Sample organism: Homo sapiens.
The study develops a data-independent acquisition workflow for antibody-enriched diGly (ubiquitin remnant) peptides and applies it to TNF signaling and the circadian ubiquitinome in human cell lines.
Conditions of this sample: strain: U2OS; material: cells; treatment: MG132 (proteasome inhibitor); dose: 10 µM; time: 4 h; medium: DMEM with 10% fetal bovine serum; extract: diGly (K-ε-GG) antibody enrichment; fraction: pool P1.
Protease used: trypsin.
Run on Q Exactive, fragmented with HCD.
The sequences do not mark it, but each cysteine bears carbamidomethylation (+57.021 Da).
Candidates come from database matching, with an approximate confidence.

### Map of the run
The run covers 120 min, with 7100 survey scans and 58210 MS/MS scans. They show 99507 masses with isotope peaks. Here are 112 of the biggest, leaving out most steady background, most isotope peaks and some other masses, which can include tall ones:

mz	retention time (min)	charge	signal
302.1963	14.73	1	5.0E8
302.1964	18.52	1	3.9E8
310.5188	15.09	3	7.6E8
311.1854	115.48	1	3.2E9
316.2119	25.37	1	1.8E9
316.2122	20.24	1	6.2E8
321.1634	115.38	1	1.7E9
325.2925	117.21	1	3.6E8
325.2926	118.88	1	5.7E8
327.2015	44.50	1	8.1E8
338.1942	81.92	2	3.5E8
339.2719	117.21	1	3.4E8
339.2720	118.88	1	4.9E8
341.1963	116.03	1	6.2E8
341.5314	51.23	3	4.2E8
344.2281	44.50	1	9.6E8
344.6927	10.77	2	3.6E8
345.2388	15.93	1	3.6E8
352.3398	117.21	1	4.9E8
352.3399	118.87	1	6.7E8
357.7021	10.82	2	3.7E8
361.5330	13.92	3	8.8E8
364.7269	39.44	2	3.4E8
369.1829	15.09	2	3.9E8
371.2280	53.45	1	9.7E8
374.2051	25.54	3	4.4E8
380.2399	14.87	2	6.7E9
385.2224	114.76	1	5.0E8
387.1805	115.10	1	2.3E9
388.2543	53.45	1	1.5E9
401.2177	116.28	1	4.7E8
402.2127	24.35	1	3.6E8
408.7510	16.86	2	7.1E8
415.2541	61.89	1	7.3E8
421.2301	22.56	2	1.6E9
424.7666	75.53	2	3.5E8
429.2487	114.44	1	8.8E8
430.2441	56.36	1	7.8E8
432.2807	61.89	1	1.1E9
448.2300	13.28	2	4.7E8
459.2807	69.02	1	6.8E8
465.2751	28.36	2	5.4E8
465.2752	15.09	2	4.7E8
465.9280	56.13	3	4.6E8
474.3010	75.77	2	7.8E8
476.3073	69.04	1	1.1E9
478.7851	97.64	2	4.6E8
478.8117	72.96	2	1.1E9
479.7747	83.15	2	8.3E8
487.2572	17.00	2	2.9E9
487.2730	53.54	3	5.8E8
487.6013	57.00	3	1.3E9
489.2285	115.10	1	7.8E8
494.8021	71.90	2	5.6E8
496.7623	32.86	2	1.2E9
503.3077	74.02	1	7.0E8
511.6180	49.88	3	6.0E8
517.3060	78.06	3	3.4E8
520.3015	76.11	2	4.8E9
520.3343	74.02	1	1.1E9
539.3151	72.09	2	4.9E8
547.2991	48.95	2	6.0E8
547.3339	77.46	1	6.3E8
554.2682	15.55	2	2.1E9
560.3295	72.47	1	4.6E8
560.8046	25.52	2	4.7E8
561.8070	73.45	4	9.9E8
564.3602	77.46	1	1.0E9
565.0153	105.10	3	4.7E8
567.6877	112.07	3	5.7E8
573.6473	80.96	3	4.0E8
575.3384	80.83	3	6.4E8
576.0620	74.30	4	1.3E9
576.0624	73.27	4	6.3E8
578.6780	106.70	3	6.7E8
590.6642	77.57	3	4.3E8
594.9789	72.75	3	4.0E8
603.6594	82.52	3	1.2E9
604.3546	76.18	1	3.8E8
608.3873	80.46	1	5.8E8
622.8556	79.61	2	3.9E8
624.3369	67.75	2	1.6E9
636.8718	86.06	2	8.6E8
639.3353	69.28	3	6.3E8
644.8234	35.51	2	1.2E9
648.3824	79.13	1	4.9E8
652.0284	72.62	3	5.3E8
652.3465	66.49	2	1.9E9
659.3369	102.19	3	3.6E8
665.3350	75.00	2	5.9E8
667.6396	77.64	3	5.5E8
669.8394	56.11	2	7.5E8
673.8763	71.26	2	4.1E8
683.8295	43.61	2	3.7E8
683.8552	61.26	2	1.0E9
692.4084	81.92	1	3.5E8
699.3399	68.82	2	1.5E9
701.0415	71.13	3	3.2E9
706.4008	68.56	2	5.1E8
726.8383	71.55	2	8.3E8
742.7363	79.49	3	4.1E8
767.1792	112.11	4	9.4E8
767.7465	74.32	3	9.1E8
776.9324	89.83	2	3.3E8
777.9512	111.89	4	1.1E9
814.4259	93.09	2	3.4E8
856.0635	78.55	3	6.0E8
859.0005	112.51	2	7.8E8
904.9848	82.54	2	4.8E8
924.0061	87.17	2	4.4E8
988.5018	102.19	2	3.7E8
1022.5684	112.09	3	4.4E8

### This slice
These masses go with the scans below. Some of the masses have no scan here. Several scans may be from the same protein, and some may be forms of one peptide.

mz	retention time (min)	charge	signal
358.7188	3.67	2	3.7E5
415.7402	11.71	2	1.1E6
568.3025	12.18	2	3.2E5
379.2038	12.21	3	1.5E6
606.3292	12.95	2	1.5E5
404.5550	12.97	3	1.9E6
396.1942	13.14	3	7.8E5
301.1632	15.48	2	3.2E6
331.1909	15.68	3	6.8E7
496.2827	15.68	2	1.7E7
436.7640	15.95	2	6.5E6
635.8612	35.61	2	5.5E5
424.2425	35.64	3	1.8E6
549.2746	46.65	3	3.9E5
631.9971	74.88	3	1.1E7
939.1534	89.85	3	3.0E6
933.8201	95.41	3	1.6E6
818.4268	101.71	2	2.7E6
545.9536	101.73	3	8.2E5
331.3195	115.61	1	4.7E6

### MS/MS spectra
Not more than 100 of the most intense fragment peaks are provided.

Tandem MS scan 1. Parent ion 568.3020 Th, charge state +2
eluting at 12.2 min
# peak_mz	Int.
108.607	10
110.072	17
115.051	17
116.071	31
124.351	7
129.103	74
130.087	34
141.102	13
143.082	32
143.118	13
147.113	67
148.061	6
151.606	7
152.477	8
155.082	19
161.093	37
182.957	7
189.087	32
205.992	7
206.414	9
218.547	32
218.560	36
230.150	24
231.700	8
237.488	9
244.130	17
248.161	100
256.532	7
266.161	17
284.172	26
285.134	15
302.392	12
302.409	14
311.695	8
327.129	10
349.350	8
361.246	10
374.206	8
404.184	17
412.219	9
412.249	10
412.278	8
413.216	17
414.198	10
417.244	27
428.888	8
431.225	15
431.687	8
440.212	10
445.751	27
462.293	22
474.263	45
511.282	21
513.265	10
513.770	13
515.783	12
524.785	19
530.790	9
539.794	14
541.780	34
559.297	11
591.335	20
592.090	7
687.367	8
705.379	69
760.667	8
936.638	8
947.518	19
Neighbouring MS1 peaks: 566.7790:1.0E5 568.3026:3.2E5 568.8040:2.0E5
Putative IDs:
1) STK[+114.0429]NETITK [near certain]
Peak labels: y_1-H2O 129.103 | y_1-NH3 130.087 | y_1 147.113 | a_2 161.093 | b_2 189.087 | y_2-H2O 230.150 | y_2 248.161 | y_3 361.246 | b_3-H2O 413.216 | b_3-NH3 414.198 | b_3 431.225 | y_4 462.293 | y_7 2+ 474.263 | y_8-H2O 2+ 515.783 | y_8 2+ 524.785 | prec-H2O 2+ 559.297 | y_5 591.335 | y_6-H2O 687.367 | y_6 705.379 | y_7 947.518

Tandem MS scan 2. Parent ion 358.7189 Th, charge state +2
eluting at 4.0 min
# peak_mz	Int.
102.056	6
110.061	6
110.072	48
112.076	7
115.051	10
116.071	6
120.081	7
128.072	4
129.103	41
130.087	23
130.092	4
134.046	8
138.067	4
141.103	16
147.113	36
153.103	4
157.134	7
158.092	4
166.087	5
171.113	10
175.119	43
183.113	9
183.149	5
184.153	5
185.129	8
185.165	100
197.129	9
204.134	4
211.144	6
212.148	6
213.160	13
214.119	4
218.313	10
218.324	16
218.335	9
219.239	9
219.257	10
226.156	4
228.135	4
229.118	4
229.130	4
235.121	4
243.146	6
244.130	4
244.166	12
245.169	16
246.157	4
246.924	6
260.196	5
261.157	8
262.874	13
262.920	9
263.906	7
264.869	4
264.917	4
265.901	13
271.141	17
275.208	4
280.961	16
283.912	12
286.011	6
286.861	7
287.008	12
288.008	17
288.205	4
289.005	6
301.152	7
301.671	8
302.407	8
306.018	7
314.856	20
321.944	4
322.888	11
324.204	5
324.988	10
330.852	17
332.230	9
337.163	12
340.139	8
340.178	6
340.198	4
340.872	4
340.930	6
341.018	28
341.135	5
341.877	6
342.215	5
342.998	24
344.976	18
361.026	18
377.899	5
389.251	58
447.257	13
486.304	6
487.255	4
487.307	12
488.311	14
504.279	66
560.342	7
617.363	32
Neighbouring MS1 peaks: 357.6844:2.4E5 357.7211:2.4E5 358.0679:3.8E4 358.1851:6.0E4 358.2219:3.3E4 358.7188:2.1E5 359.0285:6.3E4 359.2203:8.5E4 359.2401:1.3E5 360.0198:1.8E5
Putative IDs:
1) VLGKDGK [likely]
Peak labels: y_1-H2O 129.103 | y_1-NH3 130.087 | y_1 147.113 | a_2 185.165 | y_2 204.134 | b_2 213.160 | y_5-NH3 2+ 244.130 | y_3-H2O 301.152 | y_4 447.257 | y_5-NH3 487.255 | y_5 504.279 | y_6 617.363

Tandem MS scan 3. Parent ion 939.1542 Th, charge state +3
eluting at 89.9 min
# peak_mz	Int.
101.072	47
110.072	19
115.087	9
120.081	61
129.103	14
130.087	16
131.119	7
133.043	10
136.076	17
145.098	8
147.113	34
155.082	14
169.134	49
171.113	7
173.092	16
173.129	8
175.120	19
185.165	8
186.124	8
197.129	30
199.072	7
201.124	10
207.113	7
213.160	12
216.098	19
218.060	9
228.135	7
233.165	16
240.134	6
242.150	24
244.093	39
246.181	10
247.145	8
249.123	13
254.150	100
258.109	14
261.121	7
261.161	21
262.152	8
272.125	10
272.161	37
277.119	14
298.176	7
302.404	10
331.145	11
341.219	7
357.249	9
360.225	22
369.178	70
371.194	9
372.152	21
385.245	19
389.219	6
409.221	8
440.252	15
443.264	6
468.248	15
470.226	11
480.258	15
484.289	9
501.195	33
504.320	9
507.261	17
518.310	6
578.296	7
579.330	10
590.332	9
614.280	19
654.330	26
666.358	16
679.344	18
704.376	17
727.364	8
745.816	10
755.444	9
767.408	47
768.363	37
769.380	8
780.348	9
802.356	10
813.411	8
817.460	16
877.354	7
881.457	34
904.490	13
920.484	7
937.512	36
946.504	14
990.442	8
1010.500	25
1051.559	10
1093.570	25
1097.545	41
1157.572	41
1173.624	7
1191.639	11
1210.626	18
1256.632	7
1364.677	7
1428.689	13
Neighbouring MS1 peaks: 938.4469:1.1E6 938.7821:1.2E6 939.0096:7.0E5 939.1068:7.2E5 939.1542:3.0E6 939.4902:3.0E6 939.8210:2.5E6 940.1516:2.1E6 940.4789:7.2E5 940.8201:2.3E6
Putative IDs:
1) ATVLQK[+114.0429]TSFTPVGDVFELNFM[+15.9949]NVK [near certain]
Peak labels: Imm-Q 101.072 | Imm-F 120.081 | y_1-H2O 129.103 | y_1-NH3 130.087 | a_2 145.098 | y_1 147.113 | b_2-H2O 155.082 | b_2 173.092 | y_2 246.181 | b_3-H2O 254.150 | VGD internal 272.125 | b_3 272.161 | TPV internal 298.176 | VLQ internal 341.219 | a_4 357.249 | y_3 360.225 | PVGD internal 369.178 | VGDV internal 371.194 | b_4 385.245 | y_4-CH4SO 443.264 | PVGDV internal 468.248 | LQK[+114.0429] internal 484.289 | y_4 507.261 | K[+114.0429]TSF internal 578.296 | y_5-CH4SO 590.332 | y_5 654.330 | y_6-CH4SO 704.376 | b_6 755.444 | y_7-CH4SO 817.460 | y_7 881.457 | y_8-CH4SO 946.504 | y_8 1010.500 | y_9-CH4SO 1093.570 | y_9 1157.572 | b_10-H2O 1173.624 | b_10 1191.639 | y_10 1256.632 | y_12 1428.689

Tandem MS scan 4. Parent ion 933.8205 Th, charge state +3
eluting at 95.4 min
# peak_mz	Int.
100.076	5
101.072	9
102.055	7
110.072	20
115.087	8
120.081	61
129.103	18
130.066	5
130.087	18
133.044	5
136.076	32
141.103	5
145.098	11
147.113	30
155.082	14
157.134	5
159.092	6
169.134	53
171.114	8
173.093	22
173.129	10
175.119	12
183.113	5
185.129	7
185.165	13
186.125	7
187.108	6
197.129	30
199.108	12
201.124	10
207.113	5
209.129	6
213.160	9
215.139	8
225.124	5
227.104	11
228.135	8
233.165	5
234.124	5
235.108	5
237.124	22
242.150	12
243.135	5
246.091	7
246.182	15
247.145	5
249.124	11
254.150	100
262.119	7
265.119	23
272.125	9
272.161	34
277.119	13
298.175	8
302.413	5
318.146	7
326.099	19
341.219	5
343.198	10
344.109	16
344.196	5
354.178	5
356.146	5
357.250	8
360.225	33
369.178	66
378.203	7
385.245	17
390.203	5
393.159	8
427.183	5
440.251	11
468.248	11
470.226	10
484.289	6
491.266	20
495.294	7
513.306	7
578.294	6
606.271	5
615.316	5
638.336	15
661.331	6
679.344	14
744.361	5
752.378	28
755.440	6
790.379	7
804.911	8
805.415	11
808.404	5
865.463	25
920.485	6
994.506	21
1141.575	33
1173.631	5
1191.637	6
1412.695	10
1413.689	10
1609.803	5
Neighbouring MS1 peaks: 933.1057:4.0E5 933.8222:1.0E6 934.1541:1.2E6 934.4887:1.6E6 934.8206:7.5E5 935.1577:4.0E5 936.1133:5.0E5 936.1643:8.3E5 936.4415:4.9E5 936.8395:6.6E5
Compared with scan 3, the neutral mass is about 16.00 Da lighter. Recurring here: scan 3's b_2, b_3, b_4, b_6, b_10, y_1, y_2 and y_3. Moved by the same mass: scan 3's y_4 to 491.266, y_5 to 638.336, y_7 to 865.463, y_8 to 994.506, y_9 to 1141.575.
Putative IDs:
1) ATVLQK[+114.0429]TSFTPVGDVFELNFMNVK [near certain]
Peak labels: Imm-Q 101.072 | Imm-E 102.055 | Imm-F 120.081 | y_1-H2O 129.103 | y_1-NH3 130.087 | a_2 145.098 | y_1 147.113 | b_2-H2O 155.082 | PV-CO internal 169.134 | TP-CO internal 171.114 | b_2 173.093 | TV-CO internal 173.129 | TV-H2O internal 183.113 | VL-CO internal 185.165 | PV internal 197.129 | TP internal 199.108 | TV internal 201.124 | SF-CO internal 207.113 | VL internal 213.160 | EL-CO internal 215.139 | EL-H2O internal 225.124 | LN internal 228.135 | NF-CO internal 234.124 | SF internal 235.108 | LQ internal 242.150 | EL internal 243.135 | MN internal 246.091 | y_2 246.182 | VF internal 247.145 | FT internal 249.124 | b_3-H2O 254.150 | NF internal 262.119 | VGD internal 272.125 | b_3 272.161 | FE internal 277.119 | TPV internal 298.175 | VLQ internal 341.219 | y_3-NH3 343.198 | K[+114.0429]T internal 344.196 | a_4 357.250 | y_3 360.225 | PVGD internal 369.178 | b_4 385.245 | FEL internal 390.203 | NFM internal 393.159 | PVGDV internal 468.248 | LQK[+114.0429] internal 484.289 | y_4 491.266 | b_5-H2O 495.294 | b_5 513.306 | K[+114.0429]TSF internal 578.294 | PVGDVF internal 615.316 | y_5 638.336 | y_6 752.378 | b_6 755.440 | y_14 2+ 804.911 | y_14 2+ 13C 805.415 | y_7 865.463 | y_8 994.506 | y_9 1141.575 | b_10-H2O 1173.631 | b_10 1191.637 | y_12 1412.695 | y_12 13C 1413.689

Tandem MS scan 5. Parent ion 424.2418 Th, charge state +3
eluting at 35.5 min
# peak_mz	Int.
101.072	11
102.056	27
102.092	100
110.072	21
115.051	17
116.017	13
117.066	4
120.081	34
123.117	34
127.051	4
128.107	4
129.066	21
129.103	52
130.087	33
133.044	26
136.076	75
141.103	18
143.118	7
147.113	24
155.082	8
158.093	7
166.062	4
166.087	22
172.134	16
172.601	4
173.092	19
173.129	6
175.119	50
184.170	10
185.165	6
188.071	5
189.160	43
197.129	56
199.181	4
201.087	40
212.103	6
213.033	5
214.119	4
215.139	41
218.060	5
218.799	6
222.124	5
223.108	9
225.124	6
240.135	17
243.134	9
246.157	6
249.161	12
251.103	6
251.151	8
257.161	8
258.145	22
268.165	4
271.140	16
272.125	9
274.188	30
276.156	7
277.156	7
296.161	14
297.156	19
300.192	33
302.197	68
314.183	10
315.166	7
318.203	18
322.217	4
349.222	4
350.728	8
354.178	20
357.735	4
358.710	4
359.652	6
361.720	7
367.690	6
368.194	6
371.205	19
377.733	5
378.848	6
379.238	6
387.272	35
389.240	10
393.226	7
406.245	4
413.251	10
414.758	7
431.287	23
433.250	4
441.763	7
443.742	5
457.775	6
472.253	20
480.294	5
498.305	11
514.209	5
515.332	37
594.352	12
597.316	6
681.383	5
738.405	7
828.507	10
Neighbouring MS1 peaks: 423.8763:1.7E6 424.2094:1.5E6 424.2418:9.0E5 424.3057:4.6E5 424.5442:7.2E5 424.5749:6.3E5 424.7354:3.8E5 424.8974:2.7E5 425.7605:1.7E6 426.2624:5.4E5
Putative IDs:
1) EIAEAK[+114.0429]QIVR [near certain]
Peak labels: Imm-Q 101.072 | a_1 102.056 | y_1-NH3 158.093 | y_1 175.119 | a_2 215.139 | b_2-H2O 225.124 | b_2 243.134 | y_2-NH3 257.161 | y_2 274.188 | b_3-H2O 296.161 | y_5 2+ 379.238 | y_3 387.272 | y_6-NH3 2+ 406.245 | y_6 2+ 414.758 | y_4-NH3 498.305 | y_4 515.332 | y_6 828.507

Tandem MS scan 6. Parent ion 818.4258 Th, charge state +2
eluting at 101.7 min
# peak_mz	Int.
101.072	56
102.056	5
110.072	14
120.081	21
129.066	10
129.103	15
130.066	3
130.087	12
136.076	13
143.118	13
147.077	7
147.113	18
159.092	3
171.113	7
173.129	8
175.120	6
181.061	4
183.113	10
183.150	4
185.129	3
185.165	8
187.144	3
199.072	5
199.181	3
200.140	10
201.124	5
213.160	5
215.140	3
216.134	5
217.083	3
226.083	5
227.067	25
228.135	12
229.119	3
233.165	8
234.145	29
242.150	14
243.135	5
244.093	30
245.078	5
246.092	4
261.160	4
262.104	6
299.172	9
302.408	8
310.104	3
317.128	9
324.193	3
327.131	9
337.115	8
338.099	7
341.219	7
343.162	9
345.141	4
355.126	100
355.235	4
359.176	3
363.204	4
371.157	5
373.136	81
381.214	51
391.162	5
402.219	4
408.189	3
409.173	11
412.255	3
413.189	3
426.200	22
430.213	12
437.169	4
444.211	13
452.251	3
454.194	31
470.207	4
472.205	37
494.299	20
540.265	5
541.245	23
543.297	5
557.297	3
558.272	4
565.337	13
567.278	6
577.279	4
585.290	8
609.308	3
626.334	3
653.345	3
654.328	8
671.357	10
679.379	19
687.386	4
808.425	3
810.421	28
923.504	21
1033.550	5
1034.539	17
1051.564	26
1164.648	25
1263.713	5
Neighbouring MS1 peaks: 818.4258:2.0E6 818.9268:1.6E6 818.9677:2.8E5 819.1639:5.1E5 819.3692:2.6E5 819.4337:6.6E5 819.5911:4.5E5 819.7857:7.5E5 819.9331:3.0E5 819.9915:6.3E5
Putative IDs:
1) EDQVIQLMNAIFSK [near certain]
Peak labels: Imm-Q 101.072 | a_1 102.056 | Imm-F 120.081 | y_1-H2O 129.103 | y_1-NH3 130.087 | y_1 147.113 | AI internal 185.129 | VI-CO internal 185.165 | QV-CO internal 200.140 | VI internal 213.160 | y_2-H2O 216.134 | a_2 217.083 | b_2-H2O 227.067 | QV internal 228.135 | IF-CO internal 233.165 | y_2 234.145 | IQ internal 242.150 | DQ internal 244.093 | b_2 245.078 | MN internal 246.092 | IF internal 261.160 | NAI internal 299.172 | MNA internal 317.128 | QVI internal 341.219 | DQV internal 343.162 | a_3 345.141 | b_3-H2O 355.126 | IQL internal 355.235 | LMN internal 359.176 | y_3-H2O 363.204 | b_3 373.136 | y_3 381.214 | LMNA internal 430.213 | a_4 444.211 | b_4-H2O 454.194 | b_4 472.205 | y_4 494.299 | a_5 557.297 | y_5 565.337 | b_5-H2O 567.278 | b_5 585.290 | y_6 679.379 | y_12-H2O 2+ 687.386 | b_7-H2O 808.425 | y_7 810.421 | y_8 923.504 | y_9-H2O 1033.550 | y_9-NH3 1034.539 | y_9 1051.564 | y_10 1164.648 | y_11 1263.713

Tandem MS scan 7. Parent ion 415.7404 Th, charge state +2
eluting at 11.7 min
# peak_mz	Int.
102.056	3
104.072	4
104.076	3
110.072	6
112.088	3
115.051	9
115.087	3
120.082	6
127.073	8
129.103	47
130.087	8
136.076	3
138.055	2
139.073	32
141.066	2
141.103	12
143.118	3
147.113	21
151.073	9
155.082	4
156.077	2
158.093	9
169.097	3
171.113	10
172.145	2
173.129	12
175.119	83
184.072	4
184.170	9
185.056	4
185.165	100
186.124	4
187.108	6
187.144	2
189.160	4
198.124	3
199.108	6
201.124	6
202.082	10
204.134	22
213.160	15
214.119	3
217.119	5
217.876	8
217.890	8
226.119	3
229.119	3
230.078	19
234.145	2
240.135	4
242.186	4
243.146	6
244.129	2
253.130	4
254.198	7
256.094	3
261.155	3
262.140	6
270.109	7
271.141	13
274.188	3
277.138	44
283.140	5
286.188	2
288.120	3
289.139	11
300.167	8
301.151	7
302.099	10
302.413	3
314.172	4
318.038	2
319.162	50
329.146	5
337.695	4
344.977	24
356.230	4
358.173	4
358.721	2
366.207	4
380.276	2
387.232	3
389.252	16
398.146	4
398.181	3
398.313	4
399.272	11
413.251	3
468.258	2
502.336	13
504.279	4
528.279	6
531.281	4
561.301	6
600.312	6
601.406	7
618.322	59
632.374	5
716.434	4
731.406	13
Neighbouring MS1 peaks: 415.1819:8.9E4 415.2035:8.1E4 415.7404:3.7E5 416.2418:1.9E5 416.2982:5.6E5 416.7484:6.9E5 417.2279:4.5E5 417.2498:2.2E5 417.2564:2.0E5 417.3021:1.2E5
Putative IDs:
1) VLGK[+114.0429]DGK [near certain]
Peak labels: y_1-H2O 129.103 | y_1-NH3 130.087 | y_1 147.113 | a_2 185.165 | y_2-H2O 186.124 | y_2-NH3 187.108 | y_2 204.134 | b_2 213.160 | a_3 242.186 | y_3-H2O 301.151 | y_3 319.162 | y_6 2+ 366.207 | LGK[+114.0429] internal 413.251 | LGK[+114.0429]D internal 528.279 | y_4 561.301 | y_5-H2O 600.312 | y_5 618.322 | y_6 731.406

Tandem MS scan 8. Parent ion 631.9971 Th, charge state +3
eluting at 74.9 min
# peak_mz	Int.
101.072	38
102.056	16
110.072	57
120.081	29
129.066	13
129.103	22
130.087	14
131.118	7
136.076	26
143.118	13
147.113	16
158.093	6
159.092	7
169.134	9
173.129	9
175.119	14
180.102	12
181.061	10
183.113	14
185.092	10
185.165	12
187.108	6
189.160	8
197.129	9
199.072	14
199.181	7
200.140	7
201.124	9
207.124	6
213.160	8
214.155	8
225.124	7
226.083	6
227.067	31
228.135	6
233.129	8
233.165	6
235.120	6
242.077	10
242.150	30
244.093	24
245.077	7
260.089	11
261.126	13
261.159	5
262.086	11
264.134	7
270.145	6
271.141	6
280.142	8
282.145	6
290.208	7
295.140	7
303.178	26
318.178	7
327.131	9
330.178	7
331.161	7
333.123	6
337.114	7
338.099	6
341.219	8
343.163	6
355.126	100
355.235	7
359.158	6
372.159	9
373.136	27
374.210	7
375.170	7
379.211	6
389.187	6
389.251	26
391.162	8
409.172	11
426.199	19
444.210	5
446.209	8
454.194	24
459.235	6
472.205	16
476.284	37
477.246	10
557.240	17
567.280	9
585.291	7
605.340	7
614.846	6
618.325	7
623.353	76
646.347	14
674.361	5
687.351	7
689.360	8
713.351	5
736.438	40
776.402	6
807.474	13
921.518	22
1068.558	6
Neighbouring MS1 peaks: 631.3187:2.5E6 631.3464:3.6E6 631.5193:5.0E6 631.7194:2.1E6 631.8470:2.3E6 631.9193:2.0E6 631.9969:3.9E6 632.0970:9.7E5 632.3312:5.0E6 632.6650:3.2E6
Relative to scan 6, the neutral mass is about 258.13 Da heavier. The peaks in common include scan 6's b_2, b_3, b_4, b_5 and y_1. Shifted by that mass: scan 6's y_7 to 1068.558 (y_8 here).
Putative IDs:
1) EDQVIQLM[+15.9949]NAIFSK[+114.0429]K [near certain]
Peak labels: Imm-Q 101.072 | a_1 102.056 | Imm-F 120.081 | y_1-H2O 129.103 | y_1-NH3 130.087 | y_1 147.113 | VI-CO internal 185.165 | QV-CO internal 200.140 | VI internal 213.160 | IQ-CO internal 214.155 | b_2-H2O 227.067 | QV internal 228.135 | IF-CO internal 233.165 | IQ internal 242.150 | DQ internal 244.093 | b_2 245.077 | LM[+15.9949] internal 261.126 | IF internal 261.159 | M[+15.9949]N internal 262.086 | y_4-H2O 2+ 303.178 | SK[+114.0429] internal 330.178 | M[+15.9949]NA internal 333.123 | QVI internal 341.219 | DQV internal 343.163 | b_3-H2O 355.126 | IQL internal 355.235 | b_3 373.136 | LM[+15.9949]N internal 375.170 | QLM[+15.9949] internal 389.187 | y_2 389.251 | a_4 444.210 | LM[+15.9949]NA internal 446.209 | b_4-H2O 454.194 | FSK[+114.0429]-H2O internal 459.235 | b_4 472.205 | y_3 476.284 | FSK[+114.0429] internal 477.246 | b_5-H2O 567.280 | b_5 585.291 | y_4-H2O 605.340 | y_4 623.353 | y_10-H2O 2+ 646.347 | b_6 713.351 | y_5 736.438 | y_6 807.474 | y_7 921.518 | y_8 1068.558

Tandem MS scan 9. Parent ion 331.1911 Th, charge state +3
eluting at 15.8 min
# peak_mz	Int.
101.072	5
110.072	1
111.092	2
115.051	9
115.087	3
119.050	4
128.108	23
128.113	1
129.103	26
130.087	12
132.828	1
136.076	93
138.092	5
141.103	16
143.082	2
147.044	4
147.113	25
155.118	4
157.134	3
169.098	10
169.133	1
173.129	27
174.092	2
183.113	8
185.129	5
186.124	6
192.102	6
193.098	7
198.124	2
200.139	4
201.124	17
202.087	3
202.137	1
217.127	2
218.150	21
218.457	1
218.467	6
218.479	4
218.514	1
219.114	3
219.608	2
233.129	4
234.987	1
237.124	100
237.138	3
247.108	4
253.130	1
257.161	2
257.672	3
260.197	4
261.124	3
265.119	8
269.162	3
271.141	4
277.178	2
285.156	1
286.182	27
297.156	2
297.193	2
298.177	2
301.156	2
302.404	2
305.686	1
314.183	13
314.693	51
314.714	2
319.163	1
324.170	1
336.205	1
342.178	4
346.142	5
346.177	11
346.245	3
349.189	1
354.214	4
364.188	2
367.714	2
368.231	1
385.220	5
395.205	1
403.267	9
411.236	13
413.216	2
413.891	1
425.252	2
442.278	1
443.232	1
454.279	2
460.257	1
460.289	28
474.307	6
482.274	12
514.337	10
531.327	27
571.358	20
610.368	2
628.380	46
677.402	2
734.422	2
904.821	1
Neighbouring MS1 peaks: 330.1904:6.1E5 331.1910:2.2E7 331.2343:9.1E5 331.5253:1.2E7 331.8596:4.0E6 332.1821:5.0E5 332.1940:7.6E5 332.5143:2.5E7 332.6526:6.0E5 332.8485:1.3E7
Putative IDs:
1) VTYPAK[+114.0429]AK [near certain]
Peak labels: y_1-H2O 129.103 | y_1-NH3 130.087 | Imm-Y 136.076 | PA-CO internal 141.103 | y_1 147.113 | PA internal 169.098 | a_2 173.129 | b_2-H2O 183.113 | y_2-H2O 200.139 | b_2 201.124 | y_2 218.150 | YP-CO internal 233.129 | TY-CO internal 237.124 | TY-H2O internal 247.108 | YP internal 261.124 | TY internal 265.119 | AK[+114.0429] internal 314.183 | y_5 2+ 314.693 | b_3-H2O 346.177 | b_3 364.188 | AK[+114.0429]A internal 385.220 | PAK[+114.0429] internal 411.236 | y_3-H2O 442.278 | b_4-H2O 443.232 | y_3 460.289 | PAK[+114.0429]A internal 482.274 | y_4 531.327 | y_5 628.380

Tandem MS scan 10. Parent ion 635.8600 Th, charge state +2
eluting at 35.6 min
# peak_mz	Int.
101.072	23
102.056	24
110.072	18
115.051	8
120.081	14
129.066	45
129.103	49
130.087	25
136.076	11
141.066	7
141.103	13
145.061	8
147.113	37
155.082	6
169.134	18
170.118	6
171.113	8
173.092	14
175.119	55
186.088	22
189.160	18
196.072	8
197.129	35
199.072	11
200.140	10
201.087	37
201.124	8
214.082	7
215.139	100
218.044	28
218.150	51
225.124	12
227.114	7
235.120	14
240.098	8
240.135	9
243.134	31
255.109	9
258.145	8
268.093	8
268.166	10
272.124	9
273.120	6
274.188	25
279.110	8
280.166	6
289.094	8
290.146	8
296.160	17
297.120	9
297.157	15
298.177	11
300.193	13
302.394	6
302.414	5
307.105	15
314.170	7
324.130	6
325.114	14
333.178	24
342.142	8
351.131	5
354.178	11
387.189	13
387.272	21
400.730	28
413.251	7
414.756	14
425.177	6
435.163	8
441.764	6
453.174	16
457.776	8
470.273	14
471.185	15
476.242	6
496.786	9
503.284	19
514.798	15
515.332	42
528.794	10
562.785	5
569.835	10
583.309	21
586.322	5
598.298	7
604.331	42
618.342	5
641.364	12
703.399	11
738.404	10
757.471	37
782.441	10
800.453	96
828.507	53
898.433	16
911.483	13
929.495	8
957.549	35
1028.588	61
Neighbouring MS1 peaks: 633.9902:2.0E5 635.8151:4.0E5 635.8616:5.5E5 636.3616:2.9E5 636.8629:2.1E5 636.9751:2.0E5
The same neutral mass as scan 5, in a different charge state and at about the same time. Recurring here: that scan's b_2, y_1, y_2, y_3, y_4, y_6 and y_6 2+.
Putative IDs:
1) EIAEAK[+114.0429]QIVR [near certain]
Peak labels: Imm-Q 101.072 | a_1 102.056 | y_1 175.119 | a_2 215.139 | b_2-H2O 225.124 | b_2 243.134 | AEA internal 272.124 | y_2 274.188 | b_3-H2O 296.160 | b_3 314.170 | y_3 387.272 | y_6 2+ 414.756 | y_7-H2O 2+ 470.273 | y_8 2+ 514.798 | y_4 515.332 | y_5 757.471 | y_6 828.507 | y_7 957.549 | y_8 1028.588

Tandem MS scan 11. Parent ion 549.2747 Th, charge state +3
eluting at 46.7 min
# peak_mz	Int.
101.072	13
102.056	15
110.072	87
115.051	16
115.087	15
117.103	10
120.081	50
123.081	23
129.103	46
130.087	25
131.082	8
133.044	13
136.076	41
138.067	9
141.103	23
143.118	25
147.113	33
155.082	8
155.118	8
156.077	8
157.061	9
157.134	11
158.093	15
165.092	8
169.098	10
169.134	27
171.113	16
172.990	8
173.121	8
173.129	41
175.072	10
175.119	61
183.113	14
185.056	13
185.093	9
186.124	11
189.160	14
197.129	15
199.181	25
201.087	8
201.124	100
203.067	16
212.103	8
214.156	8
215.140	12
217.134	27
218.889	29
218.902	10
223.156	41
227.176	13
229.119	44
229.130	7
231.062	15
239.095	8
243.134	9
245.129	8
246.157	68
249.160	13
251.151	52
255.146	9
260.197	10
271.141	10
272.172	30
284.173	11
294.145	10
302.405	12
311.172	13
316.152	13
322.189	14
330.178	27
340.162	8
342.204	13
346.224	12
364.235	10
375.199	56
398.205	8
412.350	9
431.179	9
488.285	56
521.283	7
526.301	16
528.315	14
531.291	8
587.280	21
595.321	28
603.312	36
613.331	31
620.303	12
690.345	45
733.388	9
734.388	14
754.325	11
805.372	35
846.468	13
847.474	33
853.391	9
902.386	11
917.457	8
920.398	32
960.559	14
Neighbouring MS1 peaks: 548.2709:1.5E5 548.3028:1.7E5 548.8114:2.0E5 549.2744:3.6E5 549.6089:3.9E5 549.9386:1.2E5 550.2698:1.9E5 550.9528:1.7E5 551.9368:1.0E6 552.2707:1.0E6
Putative IDs:
1) K[+114.0429]SPVSLDDSDIEAR [near certain]
Peak labels: Imm-E 102.056 | y_1-NH3 158.093 | y_1 175.119 | y_2-NH3 229.130 | y_2 246.157 | SLD internal 316.152 | b_2 330.178 | y_3 375.199 | SLDD internal 431.179 | y_4 488.285 | b_4 526.301 | b_5-H2O 595.321 | y_5 603.312 | b_5 613.331 | y_6 690.345 | y_7 805.372 | y_8-H2O 902.386 | y_8 920.398

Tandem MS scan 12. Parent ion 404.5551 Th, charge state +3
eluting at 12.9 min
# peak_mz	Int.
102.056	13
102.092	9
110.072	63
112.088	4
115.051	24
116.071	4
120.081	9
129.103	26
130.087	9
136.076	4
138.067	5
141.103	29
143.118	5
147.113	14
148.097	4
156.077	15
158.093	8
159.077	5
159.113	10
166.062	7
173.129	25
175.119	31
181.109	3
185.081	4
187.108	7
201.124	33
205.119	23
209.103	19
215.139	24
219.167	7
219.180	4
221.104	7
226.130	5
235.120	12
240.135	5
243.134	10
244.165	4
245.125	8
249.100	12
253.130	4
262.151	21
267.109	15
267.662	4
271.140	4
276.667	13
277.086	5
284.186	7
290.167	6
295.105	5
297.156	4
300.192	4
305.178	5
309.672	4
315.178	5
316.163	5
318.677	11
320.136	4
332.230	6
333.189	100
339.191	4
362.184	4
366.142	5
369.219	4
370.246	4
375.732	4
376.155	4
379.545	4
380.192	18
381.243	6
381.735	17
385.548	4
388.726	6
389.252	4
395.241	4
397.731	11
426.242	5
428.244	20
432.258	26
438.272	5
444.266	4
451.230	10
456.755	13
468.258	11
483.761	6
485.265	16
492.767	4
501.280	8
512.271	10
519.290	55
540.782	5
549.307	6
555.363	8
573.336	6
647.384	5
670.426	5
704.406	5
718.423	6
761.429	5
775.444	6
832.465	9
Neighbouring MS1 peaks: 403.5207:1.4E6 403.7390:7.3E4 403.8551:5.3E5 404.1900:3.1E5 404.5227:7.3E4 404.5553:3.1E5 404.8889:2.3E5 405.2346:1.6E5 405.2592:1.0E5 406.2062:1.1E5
Putative IDs:
1) LEHAK[+114.0429]SVASR [near certain]
Peak labels: Imm-E 102.056 | Imm-H 110.072 | Imm-R-NH3 112.088 | y_1-NH3 158.093 | y_1 175.119 | a_2 215.139 | b_2 243.134 | y_2-NH3 245.125 | y_2 262.151 | y_3-H2O 315.178 | y_3-NH3 316.163 | y_3 333.189 | b_3-H2O 362.184 | b_3 380.192 | y_4 432.258 | b_4 451.230 | y_8 2+ 485.265 | y_5-H2O 501.280 | y_5 519.290 | y_9-H2O 2+ 540.782 | y_6 761.429 | y_7 832.465

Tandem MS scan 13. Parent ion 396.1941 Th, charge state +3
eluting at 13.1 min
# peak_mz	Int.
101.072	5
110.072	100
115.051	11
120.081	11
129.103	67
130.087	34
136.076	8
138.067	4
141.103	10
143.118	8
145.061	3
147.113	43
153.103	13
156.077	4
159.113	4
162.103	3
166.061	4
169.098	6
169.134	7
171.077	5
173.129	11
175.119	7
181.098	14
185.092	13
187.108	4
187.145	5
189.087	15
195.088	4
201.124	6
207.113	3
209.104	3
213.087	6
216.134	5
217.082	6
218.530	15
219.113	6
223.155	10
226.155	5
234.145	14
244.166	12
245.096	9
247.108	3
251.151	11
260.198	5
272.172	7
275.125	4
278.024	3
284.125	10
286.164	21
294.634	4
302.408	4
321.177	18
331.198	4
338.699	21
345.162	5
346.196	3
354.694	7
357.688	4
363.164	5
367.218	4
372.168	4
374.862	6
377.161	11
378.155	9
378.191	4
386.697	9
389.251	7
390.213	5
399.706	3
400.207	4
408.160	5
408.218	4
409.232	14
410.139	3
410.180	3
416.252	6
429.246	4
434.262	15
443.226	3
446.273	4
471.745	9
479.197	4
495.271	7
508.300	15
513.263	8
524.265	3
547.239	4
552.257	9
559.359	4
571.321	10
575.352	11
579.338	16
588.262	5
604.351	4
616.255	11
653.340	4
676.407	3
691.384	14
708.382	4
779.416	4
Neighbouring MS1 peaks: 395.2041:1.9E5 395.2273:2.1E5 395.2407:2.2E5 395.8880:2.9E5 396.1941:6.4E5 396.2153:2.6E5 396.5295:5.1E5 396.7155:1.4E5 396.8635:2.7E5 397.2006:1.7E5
Putative IDs:
1) PM[+15.9949]YAHHISSK [near certain]
Peak labels: Imm-H 110.072 | y_1-H2O 129.103 | y_1-NH3 130.087 | Imm-Y 136.076 | y_1 147.113 | b_2-CH4SO 181.098 | y_2-H2O 216.134 | y_2 234.145 | b_2 245.096 | y_5 2+ 286.164 | y_3 321.177 | y_6 2+ 354.694 | YAH internal 372.168 | prec-CH4SO 3+ 374.862 | b_6 2+ 377.161 | y_7 2+ 390.213 | b_3 408.160 | y_4-H2O 416.252 | y_4 434.262 | y_8 2+ 471.745 | b_4 479.197 | b_5-CH4SO 552.257 | y_5 571.321 | a_5 588.262 | b_5 616.255 | y_6 708.382 | y_7 779.416

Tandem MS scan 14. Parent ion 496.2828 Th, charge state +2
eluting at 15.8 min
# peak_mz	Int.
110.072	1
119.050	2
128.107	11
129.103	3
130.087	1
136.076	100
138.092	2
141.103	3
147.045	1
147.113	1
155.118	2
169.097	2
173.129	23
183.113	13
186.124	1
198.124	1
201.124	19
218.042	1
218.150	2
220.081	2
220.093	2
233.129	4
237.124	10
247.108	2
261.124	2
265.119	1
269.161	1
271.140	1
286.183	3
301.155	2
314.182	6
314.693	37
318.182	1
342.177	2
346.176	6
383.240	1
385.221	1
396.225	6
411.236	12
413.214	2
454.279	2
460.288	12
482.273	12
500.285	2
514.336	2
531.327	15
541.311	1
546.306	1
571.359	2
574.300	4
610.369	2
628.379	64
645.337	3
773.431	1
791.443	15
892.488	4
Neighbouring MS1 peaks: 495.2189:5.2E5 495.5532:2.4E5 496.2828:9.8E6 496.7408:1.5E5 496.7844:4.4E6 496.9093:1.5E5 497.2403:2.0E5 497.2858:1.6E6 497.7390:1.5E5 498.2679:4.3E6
The same neutral mass as scan 9, at another charge and at about the same time. Shared peaks include that scan's b_2, y_1, y_2, y_3, y_4, y_5 and y_5 2+.
Putative IDs:
1) VTYPAK[+114.0429]AK [near certain]
Peak labels: y_1-H2O 129.103 | y_1-NH3 130.087 | Imm-Y 136.076 | PA-CO internal 141.103 | y_1 147.113 | PA internal 169.097 | a_2 173.129 | b_2-H2O 183.113 | b_2 201.124 | y_2 218.150 | YP-CO internal 233.129 | TY-CO internal 237.124 | TY-H2O internal 247.108 | YP internal 261.124 | TY internal 265.119 | AK[+114.0429] internal 314.182 | y_5 2+ 314.693 | b_3-H2O 346.176 | AK[+114.0429]A internal 385.221 | y_6 2+ 396.225 | PAK[+114.0429] internal 411.236 | y_3 460.288 | PAK[+114.0429]A internal 482.273 | y_4 531.327 | YPAK[+114.0429] internal 574.300 | y_5 628.379 | y_6 791.443 | y_7 892.488

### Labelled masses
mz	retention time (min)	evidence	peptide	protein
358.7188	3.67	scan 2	VLGKDGK (uncertain)	THOC2 (or a close relative), if the peptide is right
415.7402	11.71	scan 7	VLGK[+114.0429]DGK	THOC2 (or a close relative)
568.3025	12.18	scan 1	STK[+114.0429]NETITK	THOC2
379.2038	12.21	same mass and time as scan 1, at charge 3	STK[+114.0429]NETITK	THOC2
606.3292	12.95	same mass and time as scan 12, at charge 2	LEHAK[+114.0429]SVASR	RPN2
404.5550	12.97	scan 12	LEHAK[+114.0429]SVASR	RPN2
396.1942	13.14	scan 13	PM[+15.9949]YAHHISSK	THOC2
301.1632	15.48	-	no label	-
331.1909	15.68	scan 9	VTYPAK[+114.0429]AK	RPN2
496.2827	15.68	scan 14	VTYPAK[+114.0429]AK	RPN2
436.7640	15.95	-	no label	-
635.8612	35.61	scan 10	EIAEAK[+114.0429]QIVR	THOC2
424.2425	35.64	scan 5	EIAEAK[+114.0429]QIVR	THOC2
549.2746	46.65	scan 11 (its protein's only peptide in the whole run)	K[+114.0429]SPVSLDDSDIEAR	CEP112 (rests on one peptide)
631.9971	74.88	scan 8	EDQVIQLM[+15.9949]NAIFSK[+114.0429]K	RPN2
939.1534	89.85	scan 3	ATVLQK[+114.0429]TSFTPVGDVFELNFM[+15.9949]NVK	RPN2
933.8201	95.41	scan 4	ATVLQK[+114.0429]TSFTPVGDVFELNFMNVK	RPN2
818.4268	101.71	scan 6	EDQVIQLMNAIFSK	RPN2
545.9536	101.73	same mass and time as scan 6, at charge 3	EDQVIQLMNAIFSK	RPN2
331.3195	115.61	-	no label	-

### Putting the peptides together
- Scans 1, 5, 7, 10 and 13: 4 peptides of THO complex subunit 2 (THOC2, Q8NI27). These scans cover residues 302-311, 820-829, 968-976 and 1294-1300 of its 1593 residues. 1 of the peptides could also come from a close relative. Scan 2 may belong here too.
- Scans 3, 4, 6, 8, 9, 12 and 14: 5 peptides of Dolichyl-diphosphooligosaccharide--protein glycosyltransferase subunit 2 (RPN2, P04844). These scans cover residues 230-244, 307-340 and 396-403 of its 631 residues.